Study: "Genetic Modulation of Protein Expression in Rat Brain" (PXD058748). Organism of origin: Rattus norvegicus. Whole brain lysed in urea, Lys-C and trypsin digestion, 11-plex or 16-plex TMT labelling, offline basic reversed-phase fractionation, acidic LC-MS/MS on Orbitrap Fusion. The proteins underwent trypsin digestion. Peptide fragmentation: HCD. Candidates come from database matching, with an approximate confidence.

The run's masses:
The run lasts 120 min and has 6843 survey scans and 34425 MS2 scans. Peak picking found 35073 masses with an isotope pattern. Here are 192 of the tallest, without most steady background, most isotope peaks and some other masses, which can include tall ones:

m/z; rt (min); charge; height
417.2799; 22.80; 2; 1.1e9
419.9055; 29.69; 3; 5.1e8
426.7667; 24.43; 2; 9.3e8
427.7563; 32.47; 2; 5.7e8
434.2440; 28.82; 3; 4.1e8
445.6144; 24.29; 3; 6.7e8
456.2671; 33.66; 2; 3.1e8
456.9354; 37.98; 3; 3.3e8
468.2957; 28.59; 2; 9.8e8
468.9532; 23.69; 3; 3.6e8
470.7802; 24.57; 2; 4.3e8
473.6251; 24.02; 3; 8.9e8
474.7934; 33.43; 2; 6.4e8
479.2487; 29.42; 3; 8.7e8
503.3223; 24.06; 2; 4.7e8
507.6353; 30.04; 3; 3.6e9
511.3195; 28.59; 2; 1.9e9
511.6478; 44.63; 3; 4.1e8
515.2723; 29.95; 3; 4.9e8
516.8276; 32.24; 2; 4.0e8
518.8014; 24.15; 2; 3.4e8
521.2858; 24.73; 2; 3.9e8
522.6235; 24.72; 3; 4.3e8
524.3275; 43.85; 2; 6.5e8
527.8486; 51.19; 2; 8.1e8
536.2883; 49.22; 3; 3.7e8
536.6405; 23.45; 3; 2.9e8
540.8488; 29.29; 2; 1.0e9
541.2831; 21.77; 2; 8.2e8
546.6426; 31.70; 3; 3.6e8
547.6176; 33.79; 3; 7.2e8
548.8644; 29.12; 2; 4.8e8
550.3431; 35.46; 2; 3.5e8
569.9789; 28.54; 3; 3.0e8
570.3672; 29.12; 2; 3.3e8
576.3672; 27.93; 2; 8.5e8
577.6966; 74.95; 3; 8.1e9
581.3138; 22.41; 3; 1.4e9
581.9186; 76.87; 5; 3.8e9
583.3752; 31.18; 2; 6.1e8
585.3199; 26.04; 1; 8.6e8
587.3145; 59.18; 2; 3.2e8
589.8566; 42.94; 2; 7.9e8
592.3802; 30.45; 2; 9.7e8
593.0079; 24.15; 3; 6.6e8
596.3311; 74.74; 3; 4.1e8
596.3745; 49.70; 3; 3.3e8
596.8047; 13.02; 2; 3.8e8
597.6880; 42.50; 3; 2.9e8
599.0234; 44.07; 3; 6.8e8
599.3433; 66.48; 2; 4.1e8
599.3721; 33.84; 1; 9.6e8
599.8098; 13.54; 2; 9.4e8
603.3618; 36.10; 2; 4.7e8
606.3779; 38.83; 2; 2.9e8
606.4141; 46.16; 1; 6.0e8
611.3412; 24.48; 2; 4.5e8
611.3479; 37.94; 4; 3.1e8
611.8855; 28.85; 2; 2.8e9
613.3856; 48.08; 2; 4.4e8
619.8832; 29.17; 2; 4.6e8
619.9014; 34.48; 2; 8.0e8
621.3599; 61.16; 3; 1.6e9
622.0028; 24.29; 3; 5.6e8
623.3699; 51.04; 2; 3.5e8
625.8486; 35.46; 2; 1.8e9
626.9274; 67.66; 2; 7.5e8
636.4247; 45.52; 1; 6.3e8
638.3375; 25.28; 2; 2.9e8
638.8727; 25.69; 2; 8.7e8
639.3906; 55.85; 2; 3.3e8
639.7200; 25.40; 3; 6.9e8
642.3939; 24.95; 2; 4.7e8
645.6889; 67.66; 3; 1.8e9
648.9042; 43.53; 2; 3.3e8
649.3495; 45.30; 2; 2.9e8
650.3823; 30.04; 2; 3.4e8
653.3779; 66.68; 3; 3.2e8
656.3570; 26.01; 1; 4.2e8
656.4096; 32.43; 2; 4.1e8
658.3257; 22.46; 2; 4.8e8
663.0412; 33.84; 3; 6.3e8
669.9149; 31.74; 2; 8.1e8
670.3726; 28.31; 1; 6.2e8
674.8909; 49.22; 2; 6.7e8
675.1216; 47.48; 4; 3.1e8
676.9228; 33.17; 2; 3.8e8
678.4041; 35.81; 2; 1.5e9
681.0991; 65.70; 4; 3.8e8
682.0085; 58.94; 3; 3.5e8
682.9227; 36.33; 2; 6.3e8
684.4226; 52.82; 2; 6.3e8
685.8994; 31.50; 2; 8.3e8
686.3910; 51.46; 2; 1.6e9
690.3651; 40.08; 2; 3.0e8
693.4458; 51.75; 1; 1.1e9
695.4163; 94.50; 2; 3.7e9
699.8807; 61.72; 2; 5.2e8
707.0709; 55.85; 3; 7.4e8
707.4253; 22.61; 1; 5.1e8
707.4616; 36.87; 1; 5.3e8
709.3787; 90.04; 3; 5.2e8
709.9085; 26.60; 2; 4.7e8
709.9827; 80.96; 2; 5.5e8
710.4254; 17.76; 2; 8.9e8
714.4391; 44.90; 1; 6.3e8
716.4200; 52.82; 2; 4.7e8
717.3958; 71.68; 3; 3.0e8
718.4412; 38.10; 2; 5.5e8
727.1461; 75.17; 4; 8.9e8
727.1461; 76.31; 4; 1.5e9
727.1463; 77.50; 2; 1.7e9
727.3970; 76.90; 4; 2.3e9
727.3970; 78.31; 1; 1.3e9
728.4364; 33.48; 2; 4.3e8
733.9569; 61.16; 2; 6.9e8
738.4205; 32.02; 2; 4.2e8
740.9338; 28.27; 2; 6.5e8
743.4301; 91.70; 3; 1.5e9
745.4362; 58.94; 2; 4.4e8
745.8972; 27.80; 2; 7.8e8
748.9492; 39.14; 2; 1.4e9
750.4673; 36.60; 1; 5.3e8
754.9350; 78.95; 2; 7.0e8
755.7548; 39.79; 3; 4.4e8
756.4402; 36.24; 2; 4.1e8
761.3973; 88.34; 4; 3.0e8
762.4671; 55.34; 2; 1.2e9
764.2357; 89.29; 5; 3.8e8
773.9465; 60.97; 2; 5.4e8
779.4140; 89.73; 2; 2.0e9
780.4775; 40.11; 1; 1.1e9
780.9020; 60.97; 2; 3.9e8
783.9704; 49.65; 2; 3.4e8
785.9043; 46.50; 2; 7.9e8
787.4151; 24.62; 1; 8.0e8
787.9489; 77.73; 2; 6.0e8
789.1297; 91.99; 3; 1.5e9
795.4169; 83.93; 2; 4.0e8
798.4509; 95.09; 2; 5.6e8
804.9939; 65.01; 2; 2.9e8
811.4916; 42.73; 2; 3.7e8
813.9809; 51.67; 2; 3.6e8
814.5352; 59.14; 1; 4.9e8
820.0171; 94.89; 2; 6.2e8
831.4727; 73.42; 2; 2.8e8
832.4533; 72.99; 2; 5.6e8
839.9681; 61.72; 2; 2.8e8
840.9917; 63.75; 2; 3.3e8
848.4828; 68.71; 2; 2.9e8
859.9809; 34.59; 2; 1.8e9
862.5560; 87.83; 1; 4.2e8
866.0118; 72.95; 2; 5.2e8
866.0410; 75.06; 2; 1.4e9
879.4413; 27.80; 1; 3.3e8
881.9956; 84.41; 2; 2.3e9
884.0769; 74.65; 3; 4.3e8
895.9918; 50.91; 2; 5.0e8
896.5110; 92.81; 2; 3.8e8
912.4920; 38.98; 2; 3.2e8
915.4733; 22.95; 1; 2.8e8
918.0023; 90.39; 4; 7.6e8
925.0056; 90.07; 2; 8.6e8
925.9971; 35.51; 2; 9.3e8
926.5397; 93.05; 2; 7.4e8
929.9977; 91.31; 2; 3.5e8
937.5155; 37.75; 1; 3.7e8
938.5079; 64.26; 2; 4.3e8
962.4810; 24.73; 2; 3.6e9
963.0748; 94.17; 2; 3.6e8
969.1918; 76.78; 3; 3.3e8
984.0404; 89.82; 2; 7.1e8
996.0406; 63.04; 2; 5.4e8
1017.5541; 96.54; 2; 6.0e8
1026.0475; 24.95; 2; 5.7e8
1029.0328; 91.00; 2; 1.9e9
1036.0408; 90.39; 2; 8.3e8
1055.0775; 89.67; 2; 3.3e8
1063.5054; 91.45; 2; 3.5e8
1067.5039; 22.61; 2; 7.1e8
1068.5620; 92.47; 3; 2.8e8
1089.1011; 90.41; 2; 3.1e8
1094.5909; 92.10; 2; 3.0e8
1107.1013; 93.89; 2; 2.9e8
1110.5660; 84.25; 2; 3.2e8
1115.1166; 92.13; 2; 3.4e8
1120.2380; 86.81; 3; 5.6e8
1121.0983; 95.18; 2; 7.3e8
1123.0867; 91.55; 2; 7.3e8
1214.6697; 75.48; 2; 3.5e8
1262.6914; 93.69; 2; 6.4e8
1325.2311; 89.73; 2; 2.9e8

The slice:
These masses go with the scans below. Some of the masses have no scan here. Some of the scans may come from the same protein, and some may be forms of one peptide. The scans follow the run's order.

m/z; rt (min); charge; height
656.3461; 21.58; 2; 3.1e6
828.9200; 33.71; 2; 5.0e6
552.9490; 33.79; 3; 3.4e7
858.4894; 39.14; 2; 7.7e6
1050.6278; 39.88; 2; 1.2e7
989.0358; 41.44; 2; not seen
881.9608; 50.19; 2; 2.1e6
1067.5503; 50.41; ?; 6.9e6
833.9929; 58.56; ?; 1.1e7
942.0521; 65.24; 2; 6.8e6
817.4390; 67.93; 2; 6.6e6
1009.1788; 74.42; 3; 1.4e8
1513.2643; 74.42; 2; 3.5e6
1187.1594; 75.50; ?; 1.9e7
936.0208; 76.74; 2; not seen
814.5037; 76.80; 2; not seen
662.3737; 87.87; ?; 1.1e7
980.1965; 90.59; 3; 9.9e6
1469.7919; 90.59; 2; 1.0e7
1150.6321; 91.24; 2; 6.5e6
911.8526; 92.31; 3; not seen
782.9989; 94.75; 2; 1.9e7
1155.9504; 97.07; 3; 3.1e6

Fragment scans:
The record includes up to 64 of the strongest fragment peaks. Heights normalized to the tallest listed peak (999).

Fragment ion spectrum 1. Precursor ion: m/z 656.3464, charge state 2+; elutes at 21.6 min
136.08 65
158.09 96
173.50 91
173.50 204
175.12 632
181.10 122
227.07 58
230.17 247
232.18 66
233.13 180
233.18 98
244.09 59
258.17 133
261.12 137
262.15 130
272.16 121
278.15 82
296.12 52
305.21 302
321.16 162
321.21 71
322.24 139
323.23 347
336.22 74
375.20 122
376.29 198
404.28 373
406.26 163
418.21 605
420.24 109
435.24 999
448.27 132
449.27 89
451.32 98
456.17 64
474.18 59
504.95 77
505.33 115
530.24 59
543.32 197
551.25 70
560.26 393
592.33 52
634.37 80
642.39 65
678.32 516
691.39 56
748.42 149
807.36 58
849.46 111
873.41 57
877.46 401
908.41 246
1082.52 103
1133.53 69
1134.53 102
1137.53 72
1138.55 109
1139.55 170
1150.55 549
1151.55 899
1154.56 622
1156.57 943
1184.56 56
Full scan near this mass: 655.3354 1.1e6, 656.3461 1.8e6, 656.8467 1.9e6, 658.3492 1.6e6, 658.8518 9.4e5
Top candidate: (tmtpro)-VTEGGEPYR, 99%
Source protein: Glucosidase II alpha subunit (Ganab, D3ZAN3)
Labelled peaks: immonium Y = 136.08; y1-NH3 = 158.09; y1 = 175.12; internal EGG = 244.09; whole tag = 305.21; y2-NH3 = 321.16; a1 = 376.29; b1 = 404.28; y3-NH3 = 418.21; y3 = 435.24; b2 = 505.33; b3 = 634.37; y6 = 678.32; b4 = 691.39; b5 = 748.42; y7 = 807.36; a6 = 849.46; b6 = 877.46; y8 = 908.41

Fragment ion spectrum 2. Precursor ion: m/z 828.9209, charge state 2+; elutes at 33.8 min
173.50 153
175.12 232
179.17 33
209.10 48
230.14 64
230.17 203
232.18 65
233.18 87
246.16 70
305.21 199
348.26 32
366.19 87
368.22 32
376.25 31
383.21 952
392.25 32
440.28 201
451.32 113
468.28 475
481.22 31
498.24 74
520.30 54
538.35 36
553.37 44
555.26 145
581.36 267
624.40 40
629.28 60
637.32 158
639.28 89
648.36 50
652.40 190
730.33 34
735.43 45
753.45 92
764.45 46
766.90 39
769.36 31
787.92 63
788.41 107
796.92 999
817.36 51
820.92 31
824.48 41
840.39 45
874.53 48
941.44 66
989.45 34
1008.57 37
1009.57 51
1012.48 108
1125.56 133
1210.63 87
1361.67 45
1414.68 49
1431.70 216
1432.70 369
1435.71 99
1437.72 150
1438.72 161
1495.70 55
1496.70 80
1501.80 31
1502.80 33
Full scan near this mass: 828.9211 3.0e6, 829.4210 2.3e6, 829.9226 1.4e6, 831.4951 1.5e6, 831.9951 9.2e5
Top candidate: (tmtpro)-YLATASTM(ox)DHAR, 99%
Source protein: Myelin basic protein (Mbp, P02688)
Labelled peaks: y1 = 175.12; y2 = 246.16; whole tag = 305.21; y3-NH3 = 366.19; y3 = 383.21; a1 = 440.28; b1 = 468.28; y4-NH3 = 481.22; y4 = 498.24; a2 = 553.37; b2 = 581.36; a3 = 624.40; b3 = 652.40; b4-H2O = 735.43; b4 = 753.45; y7-CH4SO = 769.36; precursor-CH4SO++ = 796.92; b5 = 824.48; y8-CH4SO = 840.39; y9-CH4SO = 941.44; y10-CH4SO = 1012.48; y11-CH4SO = 1125.56; b9-CH4SO = 1210.63

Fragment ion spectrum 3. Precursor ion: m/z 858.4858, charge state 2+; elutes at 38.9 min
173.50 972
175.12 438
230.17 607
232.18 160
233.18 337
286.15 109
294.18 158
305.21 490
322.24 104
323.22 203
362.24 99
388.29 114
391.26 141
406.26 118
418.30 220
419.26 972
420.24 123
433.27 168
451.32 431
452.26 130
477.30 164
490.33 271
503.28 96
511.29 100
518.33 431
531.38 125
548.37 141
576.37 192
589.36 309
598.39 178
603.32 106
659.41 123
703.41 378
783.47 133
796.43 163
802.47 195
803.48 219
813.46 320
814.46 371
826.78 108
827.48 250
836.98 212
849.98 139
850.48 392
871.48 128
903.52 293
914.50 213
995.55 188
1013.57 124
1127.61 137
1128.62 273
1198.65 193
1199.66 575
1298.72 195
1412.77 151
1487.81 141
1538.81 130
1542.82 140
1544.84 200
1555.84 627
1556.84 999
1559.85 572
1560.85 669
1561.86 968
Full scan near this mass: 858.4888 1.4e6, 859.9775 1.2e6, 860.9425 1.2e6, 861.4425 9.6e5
Top candidate: (tmtpro)-NVANVTPLTAQQR, 99%
Source protein: Myb-binding protein 1A (Mybbp1a, O35821)
Labelled peaks: y1 = 175.12; y2-NH3 = 286.15; whole tag = 305.21; a1 = 391.26; b1 = 419.26; a2 = 490.33; internal PLTAQ = 511.29; b2 = 518.33; b3 = 589.36; y5 = 603.32; b4 = 703.41; y7-NH3 = 796.43; b5 = 802.47; y7 = 813.46; precursor-NH3++ = 849.98; b6 = 903.52; y8 = 914.50; y9 = 1013.57; y10 = 1127.61; y11 = 1198.65

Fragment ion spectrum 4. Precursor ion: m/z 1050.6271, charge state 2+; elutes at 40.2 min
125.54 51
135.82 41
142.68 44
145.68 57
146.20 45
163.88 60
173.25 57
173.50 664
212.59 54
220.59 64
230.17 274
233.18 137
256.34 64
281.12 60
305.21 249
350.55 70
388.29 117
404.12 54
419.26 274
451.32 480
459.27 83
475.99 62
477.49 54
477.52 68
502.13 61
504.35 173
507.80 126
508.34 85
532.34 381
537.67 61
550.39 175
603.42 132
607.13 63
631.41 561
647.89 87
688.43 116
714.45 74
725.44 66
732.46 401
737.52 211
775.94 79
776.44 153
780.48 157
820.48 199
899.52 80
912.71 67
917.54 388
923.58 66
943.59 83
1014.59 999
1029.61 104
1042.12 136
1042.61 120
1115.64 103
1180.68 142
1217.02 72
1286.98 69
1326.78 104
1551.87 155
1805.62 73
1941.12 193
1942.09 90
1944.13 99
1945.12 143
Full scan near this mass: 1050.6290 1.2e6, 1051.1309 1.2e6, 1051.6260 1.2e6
Top candidate: (tmtpro)-NIVTPRTPPPSQGK(tmtpro), 99%
Source protein: Myelin basic protein (Mbp, P02688)
Labelled peaks: whole tag = 305.21; b1 = 419.26; y1 = 451.32; a2 = 504.35; y7++ = 507.80; y2 = 508.34; b2 = 532.34; a3 = 603.42; b3 = 631.41; b4-H2O = 714.45; b4 = 732.46; y12-NH3++ = 776.44; y5 = 820.48; y6-H2O = 899.52; y6 = 917.54; y7 = 1014.59; y8 = 1115.64; y12-NH3 = 1551.87

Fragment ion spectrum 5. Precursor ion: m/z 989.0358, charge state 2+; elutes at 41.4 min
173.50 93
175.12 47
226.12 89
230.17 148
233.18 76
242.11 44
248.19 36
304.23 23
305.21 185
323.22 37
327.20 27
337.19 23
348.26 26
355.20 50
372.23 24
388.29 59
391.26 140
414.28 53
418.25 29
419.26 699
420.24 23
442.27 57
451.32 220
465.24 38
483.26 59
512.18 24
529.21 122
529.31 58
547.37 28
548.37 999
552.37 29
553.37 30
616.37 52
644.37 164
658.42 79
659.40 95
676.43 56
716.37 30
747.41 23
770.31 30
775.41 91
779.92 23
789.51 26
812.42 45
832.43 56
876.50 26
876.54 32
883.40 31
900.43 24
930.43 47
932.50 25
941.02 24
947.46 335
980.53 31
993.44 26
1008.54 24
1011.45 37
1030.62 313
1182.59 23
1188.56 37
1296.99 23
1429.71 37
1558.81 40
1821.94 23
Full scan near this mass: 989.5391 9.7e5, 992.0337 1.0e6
Top candidate: (tmtpro)-NPQMGDPGSLQPK(tmtpro), 99%
Source protein: Formin-binding protein 1-like (Fnbp1l, Q2HWF0)
Labelled peaks: internal PQ = 226.12; internal PGS = 242.11; whole tag = 305.21; internal PGSL = 355.20; a1 = 391.26; b1 = 419.26; y1 = 451.32; internal PGSLQ = 483.26; internal PQMGD = 529.21; y2 = 548.37; a3 = 616.37; b3 = 644.37; y3-H2O = 658.42; y3-NH3 = 659.40; y3 = 676.43; a4 = 747.41; b4 = 775.41; y12++ = 779.92; y4 = 789.51; b5 = 832.43; y5 = 876.54; b6-NH3 = 930.43; b6 = 947.46; precursor-NH3++ = 980.53; y7 = 1030.62; b9 = 1188.56; b11 = 1429.71; y12 = 1558.81

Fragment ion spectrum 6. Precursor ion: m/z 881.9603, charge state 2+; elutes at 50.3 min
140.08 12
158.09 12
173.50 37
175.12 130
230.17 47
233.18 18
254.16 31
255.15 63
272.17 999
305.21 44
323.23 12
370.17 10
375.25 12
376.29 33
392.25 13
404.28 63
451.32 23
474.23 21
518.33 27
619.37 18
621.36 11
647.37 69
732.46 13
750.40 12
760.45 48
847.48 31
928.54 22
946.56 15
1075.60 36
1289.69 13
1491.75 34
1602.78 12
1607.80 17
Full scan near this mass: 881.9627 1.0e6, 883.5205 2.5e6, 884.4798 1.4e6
Top candidate: (tmtpro)-VNEISVEVDSDPR, 99%
Source protein: Multifunctional protein CAD (Cad, A0A8I5ZMM2)
Labelled peaks: y1-NH3 = 158.09; y1 = 175.12; y2-H2O = 254.16; y2-NH3 = 255.15; y2 = 272.17; whole tag = 305.21; y3-NH3 = 370.17; a1 = 376.29; b1 = 404.28; y4 = 474.23; b2 = 518.33; a3 = 619.37; b3 = 647.37; a4 = 732.46; b4 = 760.45; b5 = 847.48; b6-H2O = 928.54; b6 = 946.56; b7 = 1075.60; b9 = 1289.69; b11 = 1491.75

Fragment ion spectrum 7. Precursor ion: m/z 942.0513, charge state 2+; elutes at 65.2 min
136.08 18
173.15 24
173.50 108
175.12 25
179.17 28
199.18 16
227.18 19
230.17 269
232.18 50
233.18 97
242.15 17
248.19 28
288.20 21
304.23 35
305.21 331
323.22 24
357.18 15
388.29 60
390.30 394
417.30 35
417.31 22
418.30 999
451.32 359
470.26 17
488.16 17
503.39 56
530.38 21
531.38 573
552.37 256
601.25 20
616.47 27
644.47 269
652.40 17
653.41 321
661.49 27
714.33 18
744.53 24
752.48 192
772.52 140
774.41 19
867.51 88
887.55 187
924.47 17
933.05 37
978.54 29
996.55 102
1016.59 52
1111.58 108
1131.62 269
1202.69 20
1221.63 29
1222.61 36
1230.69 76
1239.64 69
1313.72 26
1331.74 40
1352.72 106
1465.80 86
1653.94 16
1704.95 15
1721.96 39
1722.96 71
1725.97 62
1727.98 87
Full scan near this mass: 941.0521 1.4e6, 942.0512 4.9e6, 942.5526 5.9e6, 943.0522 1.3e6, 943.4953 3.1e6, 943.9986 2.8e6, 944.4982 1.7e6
Top candidate: (tmtpro)-IILQDEDVTTK(tmtpro), 99%
Source protein: Plexin-A1 (Plxna1, A0A8I6AGW9)
Labelled peaks: internal IL-CO = 199.18; internal IL = 227.18; internal LQ = 242.15; whole tag = 305.21; internal LQD = 357.18; a1 = 390.30; b1 = 418.30; y1 = 451.32; internal ILQD = 470.26; internal QDED = 488.16; a2 = 503.39; b2 = 531.38; y2 = 552.37; a3 = 616.47; b3 = 644.47; y3 = 653.41; a4 = 744.53; y4 = 752.48; b4 = 772.52; y5 = 867.51; b5 = 887.55; precursor-H2O++ = 933.05; y6-H2O = 978.54; y6 = 996.55; b6 = 1016.59; y7 = 1111.58; b7 = 1131.62; a8 = 1202.69; y8-H2O = 1221.63; y8-NH3 = 1222.61; b8 = 1230.69; y8 = 1239.64; b9-H2O = 1313.72; b9 = 1331.74; y9 = 1352.72; y10 = 1465.80

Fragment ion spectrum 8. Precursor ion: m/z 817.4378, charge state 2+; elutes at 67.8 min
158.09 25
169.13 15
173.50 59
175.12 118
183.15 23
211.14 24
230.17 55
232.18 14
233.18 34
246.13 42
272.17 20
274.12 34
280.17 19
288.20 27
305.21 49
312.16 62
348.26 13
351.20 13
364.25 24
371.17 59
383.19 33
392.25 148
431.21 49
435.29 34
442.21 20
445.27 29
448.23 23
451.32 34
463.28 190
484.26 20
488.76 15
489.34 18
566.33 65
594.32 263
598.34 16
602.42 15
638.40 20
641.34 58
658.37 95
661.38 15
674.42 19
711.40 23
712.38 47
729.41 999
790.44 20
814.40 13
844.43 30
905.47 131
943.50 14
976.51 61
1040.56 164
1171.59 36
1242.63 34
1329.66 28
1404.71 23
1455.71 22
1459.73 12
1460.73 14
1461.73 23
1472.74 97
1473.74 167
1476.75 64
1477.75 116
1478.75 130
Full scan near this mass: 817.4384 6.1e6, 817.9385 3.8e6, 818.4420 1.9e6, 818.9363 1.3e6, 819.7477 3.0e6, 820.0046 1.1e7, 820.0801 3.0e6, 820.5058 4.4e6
Top candidate: (tmtpro)-SAMPVDAPLC(cam)LR, 99%
Source protein: Fibromodulin (Fmod, P50609)
Labelled peaks: y1-NH3 = 158.09; y1 = 175.12; internal PL-CO = 183.15; internal PL = 211.14; internal LC(cam)-CO = 246.13; internal LC(cam) = 274.12; y2 = 288.20; whole tag = 305.21; internal PVD = 312.16; a1 = 364.25; internal PLC(cam) = 371.17; internal PVDA = 383.19; b1 = 392.25; y3-NH3 = 431.21; a2 = 435.29; internal APLC(cam) = 442.21; b2-H2O = 445.27; y3 = 448.23; b2 = 463.28; internal PLC(cam)L = 484.26; a3 = 566.33; b3 = 594.32; y5-NH3 = 641.34; y5 = 658.37; y6-NH3 = 712.38; y6 = 729.41; b5 = 790.44; y7 = 844.43; b6 = 905.47; y8 = 943.50; b7 = 976.51; y9 = 1040.56; y10 = 1171.59; y11 = 1242.63

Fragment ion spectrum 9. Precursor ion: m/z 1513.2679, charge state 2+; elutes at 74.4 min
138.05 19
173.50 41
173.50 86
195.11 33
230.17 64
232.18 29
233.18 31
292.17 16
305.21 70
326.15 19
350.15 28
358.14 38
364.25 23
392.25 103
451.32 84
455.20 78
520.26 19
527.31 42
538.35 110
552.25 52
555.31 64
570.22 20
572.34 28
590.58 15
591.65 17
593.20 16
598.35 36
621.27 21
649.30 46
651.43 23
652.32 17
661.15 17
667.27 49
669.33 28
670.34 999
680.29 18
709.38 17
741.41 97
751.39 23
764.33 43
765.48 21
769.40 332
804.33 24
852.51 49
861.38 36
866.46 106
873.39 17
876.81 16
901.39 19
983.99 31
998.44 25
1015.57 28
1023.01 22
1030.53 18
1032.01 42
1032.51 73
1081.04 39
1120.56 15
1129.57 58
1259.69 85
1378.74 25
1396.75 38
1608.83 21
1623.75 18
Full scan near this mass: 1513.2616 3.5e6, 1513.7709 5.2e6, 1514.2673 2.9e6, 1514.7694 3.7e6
Top candidate: (tmtpro)-SYDVPPPPMEPDHPFYSNISK(tmtpro), 99%
Source protein: Phosphoglycerate mutase 1 (Pgam1, P25113)
Labelled peaks: internal PP = 195.11; internal PPP = 292.17; whole tag = 305.21; internal PPM = 326.15; internal PDH = 350.15; internal PME = 358.14; a1 = 364.25; b1 = 392.25; y1 = 451.32; internal PPME = 455.20; internal PPPPM = 520.26; a2 = 527.31; y2 = 538.35; internal PPPME = 552.25; b2 = 555.31; internal PMEPD = 570.22; internal PPPPME = 649.30; y3 = 651.43; b3-H2O = 652.32; internal PPMEPD = 667.27; b3 = 670.34; a4 = 741.41; b4-H2O = 751.39; y4 = 765.48; b4 = 769.40; y5 = 852.51; b5 = 866.46; y6 = 1015.57; y15-H2O++ = 1023.01; y15++ = 1032.01; y15++ isotope = 1032.51; y8 = 1259.69; y9-H2O = 1378.74; y9 = 1396.75; y11 = 1608.83

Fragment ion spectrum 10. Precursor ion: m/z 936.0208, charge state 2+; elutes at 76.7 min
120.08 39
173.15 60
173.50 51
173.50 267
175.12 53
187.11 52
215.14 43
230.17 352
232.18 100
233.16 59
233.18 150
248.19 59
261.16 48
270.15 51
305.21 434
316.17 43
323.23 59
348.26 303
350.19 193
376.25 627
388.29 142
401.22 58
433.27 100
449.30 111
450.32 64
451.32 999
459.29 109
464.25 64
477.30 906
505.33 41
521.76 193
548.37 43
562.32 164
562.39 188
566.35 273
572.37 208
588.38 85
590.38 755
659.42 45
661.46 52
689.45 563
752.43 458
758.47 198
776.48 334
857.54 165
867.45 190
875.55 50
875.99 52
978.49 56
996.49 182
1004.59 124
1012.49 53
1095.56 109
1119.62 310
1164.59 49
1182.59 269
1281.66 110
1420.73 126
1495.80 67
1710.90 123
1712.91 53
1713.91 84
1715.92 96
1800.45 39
Top candidate: (tmtpro)-ATIVSVEDWDK(tmtpro), 99%
Source protein: E3 ubiquitin-protein ligase RNF123 (Rnf123, D3ZXK7)
Labelled peaks: internal VS = 187.11; internal TI = 215.14; whole tag = 305.21; a1 = 348.26; b1 = 376.25; a2 = 449.30; y1 = 451.32; b2-H2O = 459.29; b2 = 477.30; a3 = 562.39; y2 = 566.35; b3-H2O = 572.37; b3 = 590.38; a4 = 661.46; b4 = 689.45; y3 = 752.43; b5-H2O = 758.47; b5 = 776.48; b6-H2O = 857.54; y4 = 867.45; b6 = 875.55; y5-H2O = 978.49; y5 = 996.49; b7 = 1004.59; y6 = 1095.56; b8 = 1119.62; y7-H2O = 1164.59; y7 = 1182.59; y8 = 1281.66; b10 = 1420.73; y10 = 1495.80

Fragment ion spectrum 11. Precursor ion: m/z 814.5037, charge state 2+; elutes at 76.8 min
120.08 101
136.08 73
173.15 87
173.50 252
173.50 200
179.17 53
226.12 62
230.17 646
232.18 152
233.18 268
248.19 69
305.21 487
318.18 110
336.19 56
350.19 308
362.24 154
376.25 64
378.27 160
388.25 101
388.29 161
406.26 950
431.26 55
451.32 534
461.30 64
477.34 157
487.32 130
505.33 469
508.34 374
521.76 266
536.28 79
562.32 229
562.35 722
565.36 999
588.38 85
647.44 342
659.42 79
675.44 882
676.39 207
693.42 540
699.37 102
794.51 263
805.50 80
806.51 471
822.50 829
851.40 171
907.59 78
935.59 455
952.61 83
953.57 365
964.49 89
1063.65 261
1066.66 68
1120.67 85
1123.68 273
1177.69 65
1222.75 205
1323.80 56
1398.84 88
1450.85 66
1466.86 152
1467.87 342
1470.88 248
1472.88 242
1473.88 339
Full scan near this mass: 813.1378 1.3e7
Top candidate: (tmtpro)-TVGLFLQGGK(tmtpro), 99%
Source protein: Glycerol-3-phosphate dehydrogenase, mitochondrial (Gpd2, P35571)
Labelled peaks: immonium F = 120.08; whole tag = 305.21; internal GLF = 318.18; a1 = 378.27; b1 = 406.26; internal GLFL = 431.26; y1 = 451.32; a2 = 477.34; b2-H2O = 487.32; b2 = 505.33; y2 = 508.34; b3 = 562.35; y3 = 565.36; a4 = 647.44; b4 = 675.44; y4-NH3 = 676.39; y4 = 693.42; a5 = 794.51; precursor-H2O++ = 805.50; y5 = 806.51; b5 = 822.50; a6 = 907.59; b6 = 935.59; y6 = 953.57; b7 = 1063.65; y7 = 1066.66; b8 = 1120.67; y8 = 1123.68; b9 = 1177.69; y9 = 1222.75

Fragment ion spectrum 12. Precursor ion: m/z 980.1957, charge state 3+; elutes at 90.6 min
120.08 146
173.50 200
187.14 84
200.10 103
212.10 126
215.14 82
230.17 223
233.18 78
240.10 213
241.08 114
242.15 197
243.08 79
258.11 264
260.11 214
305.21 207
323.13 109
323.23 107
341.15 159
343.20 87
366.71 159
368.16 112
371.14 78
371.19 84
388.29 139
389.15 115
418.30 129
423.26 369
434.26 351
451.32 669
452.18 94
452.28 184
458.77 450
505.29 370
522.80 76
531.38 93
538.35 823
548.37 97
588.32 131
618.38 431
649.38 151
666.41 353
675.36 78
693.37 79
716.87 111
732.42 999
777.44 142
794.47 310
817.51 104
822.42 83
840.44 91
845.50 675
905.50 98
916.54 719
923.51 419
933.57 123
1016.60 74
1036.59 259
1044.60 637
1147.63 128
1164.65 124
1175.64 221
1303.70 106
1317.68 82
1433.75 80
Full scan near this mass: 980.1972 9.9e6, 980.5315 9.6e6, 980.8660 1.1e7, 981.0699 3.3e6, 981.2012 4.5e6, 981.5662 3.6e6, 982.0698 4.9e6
Top candidate: (tmtpro)-EALNLAQMQEQTLQLEQQSK(tmtpro), 99%
Source protein: ATPase family AAA domain-containing protein 3A (Atad3a, Q3KRE0)
Labelled peaks: internal TL-CO = 187.14; internal AQ = 200.10; internal TL = 215.14; internal QE-H2O = 240.10; internal LQ = 242.15; internal QE = 258.11; internal QM = 260.11; whole tag = 305.21; internal QTL = 343.20; internal MQE-H2O = 371.14; internal QLE = 371.19; internal MQE = 389.15; b1 = 434.26; y1 = 451.32; b2 = 505.29; y2 = 538.35; b3 = 618.38; y3-NH3 = 649.38; y3 = 666.41; b4 = 732.42; y4-NH3 = 777.44; y4 = 794.47; a5 = 817.51; b5 = 845.50; y5-H2O = 905.50; b6 = 916.54; y5 = 923.51; a7 = 1016.60; y6 = 1036.59; b7 = 1044.60; y7-NH3 = 1147.63; y7 = 1164.65; b8 = 1175.64; b9 = 1303.70

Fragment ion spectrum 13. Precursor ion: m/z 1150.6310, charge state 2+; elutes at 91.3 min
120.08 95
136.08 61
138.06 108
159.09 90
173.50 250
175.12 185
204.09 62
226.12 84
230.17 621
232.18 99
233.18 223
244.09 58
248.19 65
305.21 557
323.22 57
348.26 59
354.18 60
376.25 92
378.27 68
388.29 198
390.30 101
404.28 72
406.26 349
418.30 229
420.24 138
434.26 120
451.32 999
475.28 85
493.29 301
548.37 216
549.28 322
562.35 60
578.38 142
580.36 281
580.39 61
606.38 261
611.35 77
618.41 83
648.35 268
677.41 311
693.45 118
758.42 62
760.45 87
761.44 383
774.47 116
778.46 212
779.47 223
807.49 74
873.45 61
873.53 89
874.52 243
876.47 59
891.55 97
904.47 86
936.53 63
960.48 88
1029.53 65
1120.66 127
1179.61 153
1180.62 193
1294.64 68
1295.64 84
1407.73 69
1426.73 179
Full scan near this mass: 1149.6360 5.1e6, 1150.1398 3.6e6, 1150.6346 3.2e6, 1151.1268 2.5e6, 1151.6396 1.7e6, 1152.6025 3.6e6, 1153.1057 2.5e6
Top candidate: (tmtpro)-EDVLLPQQLSDFC(cam)K(tmtpro), 99%
Source protein: Secretion regulating guanine nucleotide exchange factor (Sergef, A0A8I6AL11)
Labelled peaks: immonium F = 120.08; whole tag = 305.21; internal PQQ = 354.18; a1 = 406.26; b1 = 434.26; y1 = 451.32; b2 = 549.28; y2 = 611.35; b3 = 648.35; y3 = 758.42; b4 = 761.44; y4 = 873.45; b5 = 874.52; y5 = 960.48; y9 = 1426.73
Probable co-eluting peptide: (tmtpro)-TSLATILDGGEENLEK(tmtpro), 2+, precursor 1149.64. Ions: b2 = 493.29; y2 = 580.36; b3 = 606.38; b4 = 677.41; y3 = 693.45; b5 = 778.46; y4 = 807.49; b6 = 891.55; y5 = 936.53; y8 = 1179.61; y9 = 1294.64; y10 = 1407.73

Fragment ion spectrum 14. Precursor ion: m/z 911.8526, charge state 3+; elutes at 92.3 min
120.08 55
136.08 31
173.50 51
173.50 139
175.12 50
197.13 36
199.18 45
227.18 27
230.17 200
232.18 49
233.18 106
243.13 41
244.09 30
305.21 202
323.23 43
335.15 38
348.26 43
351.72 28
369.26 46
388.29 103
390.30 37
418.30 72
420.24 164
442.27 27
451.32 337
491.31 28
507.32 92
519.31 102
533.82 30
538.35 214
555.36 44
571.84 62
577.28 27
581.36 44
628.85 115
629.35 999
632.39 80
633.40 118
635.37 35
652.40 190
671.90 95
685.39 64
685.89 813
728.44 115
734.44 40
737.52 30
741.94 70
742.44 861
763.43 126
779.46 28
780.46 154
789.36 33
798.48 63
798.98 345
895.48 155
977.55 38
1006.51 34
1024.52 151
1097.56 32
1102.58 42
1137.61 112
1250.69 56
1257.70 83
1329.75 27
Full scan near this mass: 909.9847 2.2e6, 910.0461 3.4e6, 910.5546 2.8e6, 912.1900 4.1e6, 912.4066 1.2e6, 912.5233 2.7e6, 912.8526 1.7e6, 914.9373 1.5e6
Top candidate: (tmtpro)-K(tmtpro)FEEDLLLLEDQNSK(tmtpro), 99%
Source protein: Myosin heavy chain 14 (Myh14, A0A8I6A9A3)
Labelled peaks: immonium F = 120.08; internal LL-CO = 199.18; internal LL = 227.18; internal LE = 243.13; internal DQ = 244.09; whole tag = 305.21; b1++ = 369.26; y1 = 451.32; b3++ = 507.32; y2 = 538.35; b4++ = 571.84; b5++ = 629.35; y3-NH3 = 635.37; y3 = 652.40; b6++ = 685.89; b1 = 737.52; b7++ = 742.44; y4-NH3 = 763.43; y4 = 780.46; b8++ = 798.98; y5 = 895.48; b11++ = 977.55; y6-H2O = 1006.51; y6 = 1024.52; y7 = 1137.61; y8 = 1250.69; b5 = 1257.70

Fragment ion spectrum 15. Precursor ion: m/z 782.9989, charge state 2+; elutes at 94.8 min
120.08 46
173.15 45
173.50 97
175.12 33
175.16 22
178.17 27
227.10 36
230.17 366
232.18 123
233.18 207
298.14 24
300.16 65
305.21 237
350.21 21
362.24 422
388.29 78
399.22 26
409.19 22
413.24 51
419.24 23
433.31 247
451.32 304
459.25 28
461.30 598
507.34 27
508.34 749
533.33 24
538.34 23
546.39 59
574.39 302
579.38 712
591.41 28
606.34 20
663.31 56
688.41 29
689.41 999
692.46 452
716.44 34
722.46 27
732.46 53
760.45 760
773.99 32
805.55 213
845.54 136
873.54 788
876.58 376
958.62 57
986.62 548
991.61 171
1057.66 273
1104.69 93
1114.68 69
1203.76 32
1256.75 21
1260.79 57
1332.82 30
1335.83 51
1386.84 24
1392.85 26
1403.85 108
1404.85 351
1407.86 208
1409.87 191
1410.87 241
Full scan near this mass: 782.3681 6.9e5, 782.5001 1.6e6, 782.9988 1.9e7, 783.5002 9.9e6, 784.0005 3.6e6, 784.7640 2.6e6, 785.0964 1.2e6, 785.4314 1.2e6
Top candidate: (tmtpro)-GVLDALLAGK(tmtpro), 99%
Source protein: Microtubule-associated protein 1S (Map1s, P0C5W1)
Labelled peaks: internal LDA = 300.16; whole tag = 305.21; b1 = 362.24; internal VLDA = 399.22; internal LDAL = 413.24; a2 = 433.31; y1 = 451.32; b2 = 461.30; y2 = 508.34; a3 = 546.39; b3 = 574.39; y3 = 579.38; b4 = 689.41; y4 = 692.46; a5 = 732.46; b5 = 760.45; precursor-H2O++ = 773.99; y5 = 805.55; a6 = 845.54; b6 = 873.54; y6 = 876.58; a7 = 958.62; b7 = 986.62; y7 = 991.61; b8 = 1057.66; y8 = 1104.69; b9 = 1114.68; y9 = 1203.76

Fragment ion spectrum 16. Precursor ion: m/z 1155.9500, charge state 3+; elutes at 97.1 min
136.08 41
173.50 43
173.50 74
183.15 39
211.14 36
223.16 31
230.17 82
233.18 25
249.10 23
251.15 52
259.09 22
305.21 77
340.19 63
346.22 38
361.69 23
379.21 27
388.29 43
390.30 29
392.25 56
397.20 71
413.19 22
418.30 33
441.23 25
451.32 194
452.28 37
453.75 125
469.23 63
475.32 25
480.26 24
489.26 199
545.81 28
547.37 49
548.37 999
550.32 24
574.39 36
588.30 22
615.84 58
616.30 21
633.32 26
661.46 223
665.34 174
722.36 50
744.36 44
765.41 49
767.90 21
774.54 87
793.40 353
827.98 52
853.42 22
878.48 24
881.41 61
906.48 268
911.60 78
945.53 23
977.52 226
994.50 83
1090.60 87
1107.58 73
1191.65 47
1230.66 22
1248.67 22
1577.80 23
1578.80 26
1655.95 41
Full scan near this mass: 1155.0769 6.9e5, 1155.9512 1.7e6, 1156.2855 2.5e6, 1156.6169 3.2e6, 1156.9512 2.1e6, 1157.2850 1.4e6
Top candidate: (tmtpro)-SGTDGAIALTGVDDAYPLEEFQHLLPK(tmtpro), 99%
Source protein: Xaa-Pro aminopeptidase 3 (Xpnpep3, B5DEQ3)
Labelled peaks: immonium Y = 136.08; internal PL-CO = 183.15; internal PL = 211.14; internal HL-CO = 223.16; internal HL = 251.15; internal EE = 259.09; whole tag = 305.21; internal PLE = 340.19; internal QHL = 379.21; b1 = 392.25; internal FQH = 413.19; y1 = 451.32; internal PLEE = 469.23; y2 = 548.37; b3 = 550.32; internal PLEEF = 616.30; y3 = 661.46; b4 = 665.34; b5 = 722.36; internal PLEEFQ = 744.36; a6 = 765.41; y4 = 774.54; b6 = 793.40; y11++ = 827.98; b7 = 906.48; y5 = 911.60; b8 = 977.52; b9 = 1090.60; b10 = 1191.65; b11-H2O = 1230.66; b11 = 1248.67; b14 = 1577.80; b14 isotope = 1578.80

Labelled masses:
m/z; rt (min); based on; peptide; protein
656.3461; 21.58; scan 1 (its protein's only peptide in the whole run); (tmtpro)-VTEGGEPYR; Ganab (rests on one peptide)
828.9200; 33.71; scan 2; (tmtpro)-YLATASTM(ox)DHAR; Mbp
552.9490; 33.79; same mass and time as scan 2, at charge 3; (tmtpro)-YLATASTM(ox)DHAR; Mbp
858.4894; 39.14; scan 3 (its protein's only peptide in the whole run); (tmtpro)-NVANVTPLTAQQR; Mybbp1a (rests on one peptide)
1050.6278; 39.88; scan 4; (tmtpro)-NIVTPRTPPPSQGK(tmtpro); Mbp
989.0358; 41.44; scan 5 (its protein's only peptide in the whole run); (tmtpro)-NPQMGDPGSLQPK(tmtpro); Fnbp1l (rests on one peptide)
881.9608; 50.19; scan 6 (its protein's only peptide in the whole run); (tmtpro)-VNEISVEVDSDPR; Cad (rests on one peptide)
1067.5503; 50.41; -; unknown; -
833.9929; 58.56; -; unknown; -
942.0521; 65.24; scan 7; (tmtpro)-IILQDEDVTTK(tmtpro); Plxna1
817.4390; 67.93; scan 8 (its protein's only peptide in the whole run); (tmtpro)-SAMPVDAPLC(cam)LR; Fmod (rests on one peptide)
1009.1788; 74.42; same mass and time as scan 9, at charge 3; (tmtpro)-SYDVPPPPMEPDHPFYSNISK(tmtpro); Pgam1
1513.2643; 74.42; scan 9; (tmtpro)-SYDVPPPPMEPDHPFYSNISK(tmtpro); Pgam1
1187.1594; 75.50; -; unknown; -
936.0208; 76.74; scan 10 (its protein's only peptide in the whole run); (tmtpro)-ATIVSVEDWDK(tmtpro); Rnf123 (rests on one peptide)
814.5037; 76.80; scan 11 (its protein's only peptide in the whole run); (tmtpro)-TVGLFLQGGK(tmtpro); Gpd2 (rests on one peptide)
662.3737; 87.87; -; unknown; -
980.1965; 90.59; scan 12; (tmtpro)-EALNLAQMQEQTLQLEQQSK(tmtpro); Atad3a
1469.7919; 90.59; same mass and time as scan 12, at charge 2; (tmtpro)-EALNLAQMQEQTLQLEQQSK(tmtpro); Atad3a
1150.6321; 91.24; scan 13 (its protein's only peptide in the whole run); (tmtpro)-EDVLLPQQLSDFC(cam)K(tmtpro); Sergef (rests on one peptide)
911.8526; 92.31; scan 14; (tmtpro)-K(tmtpro)FEEDLLLLEDQNSK(tmtpro); Myh14
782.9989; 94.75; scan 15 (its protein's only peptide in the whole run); (tmtpro)-GVLDALLAGK(tmtpro); Map1s (rests on one peptide)
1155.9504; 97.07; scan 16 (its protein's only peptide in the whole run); (tmtpro)-SGTDGAIALTGVDDAYPLEEFQHLLPK(tmtpro); Xpnpep3 (rests on one peptide)

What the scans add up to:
- Scans 2 and 4: 2 peptides of Myelin basic protein (Mbp, P02688). These scans cover residues 15-26 and 116-129 of its 195 residues.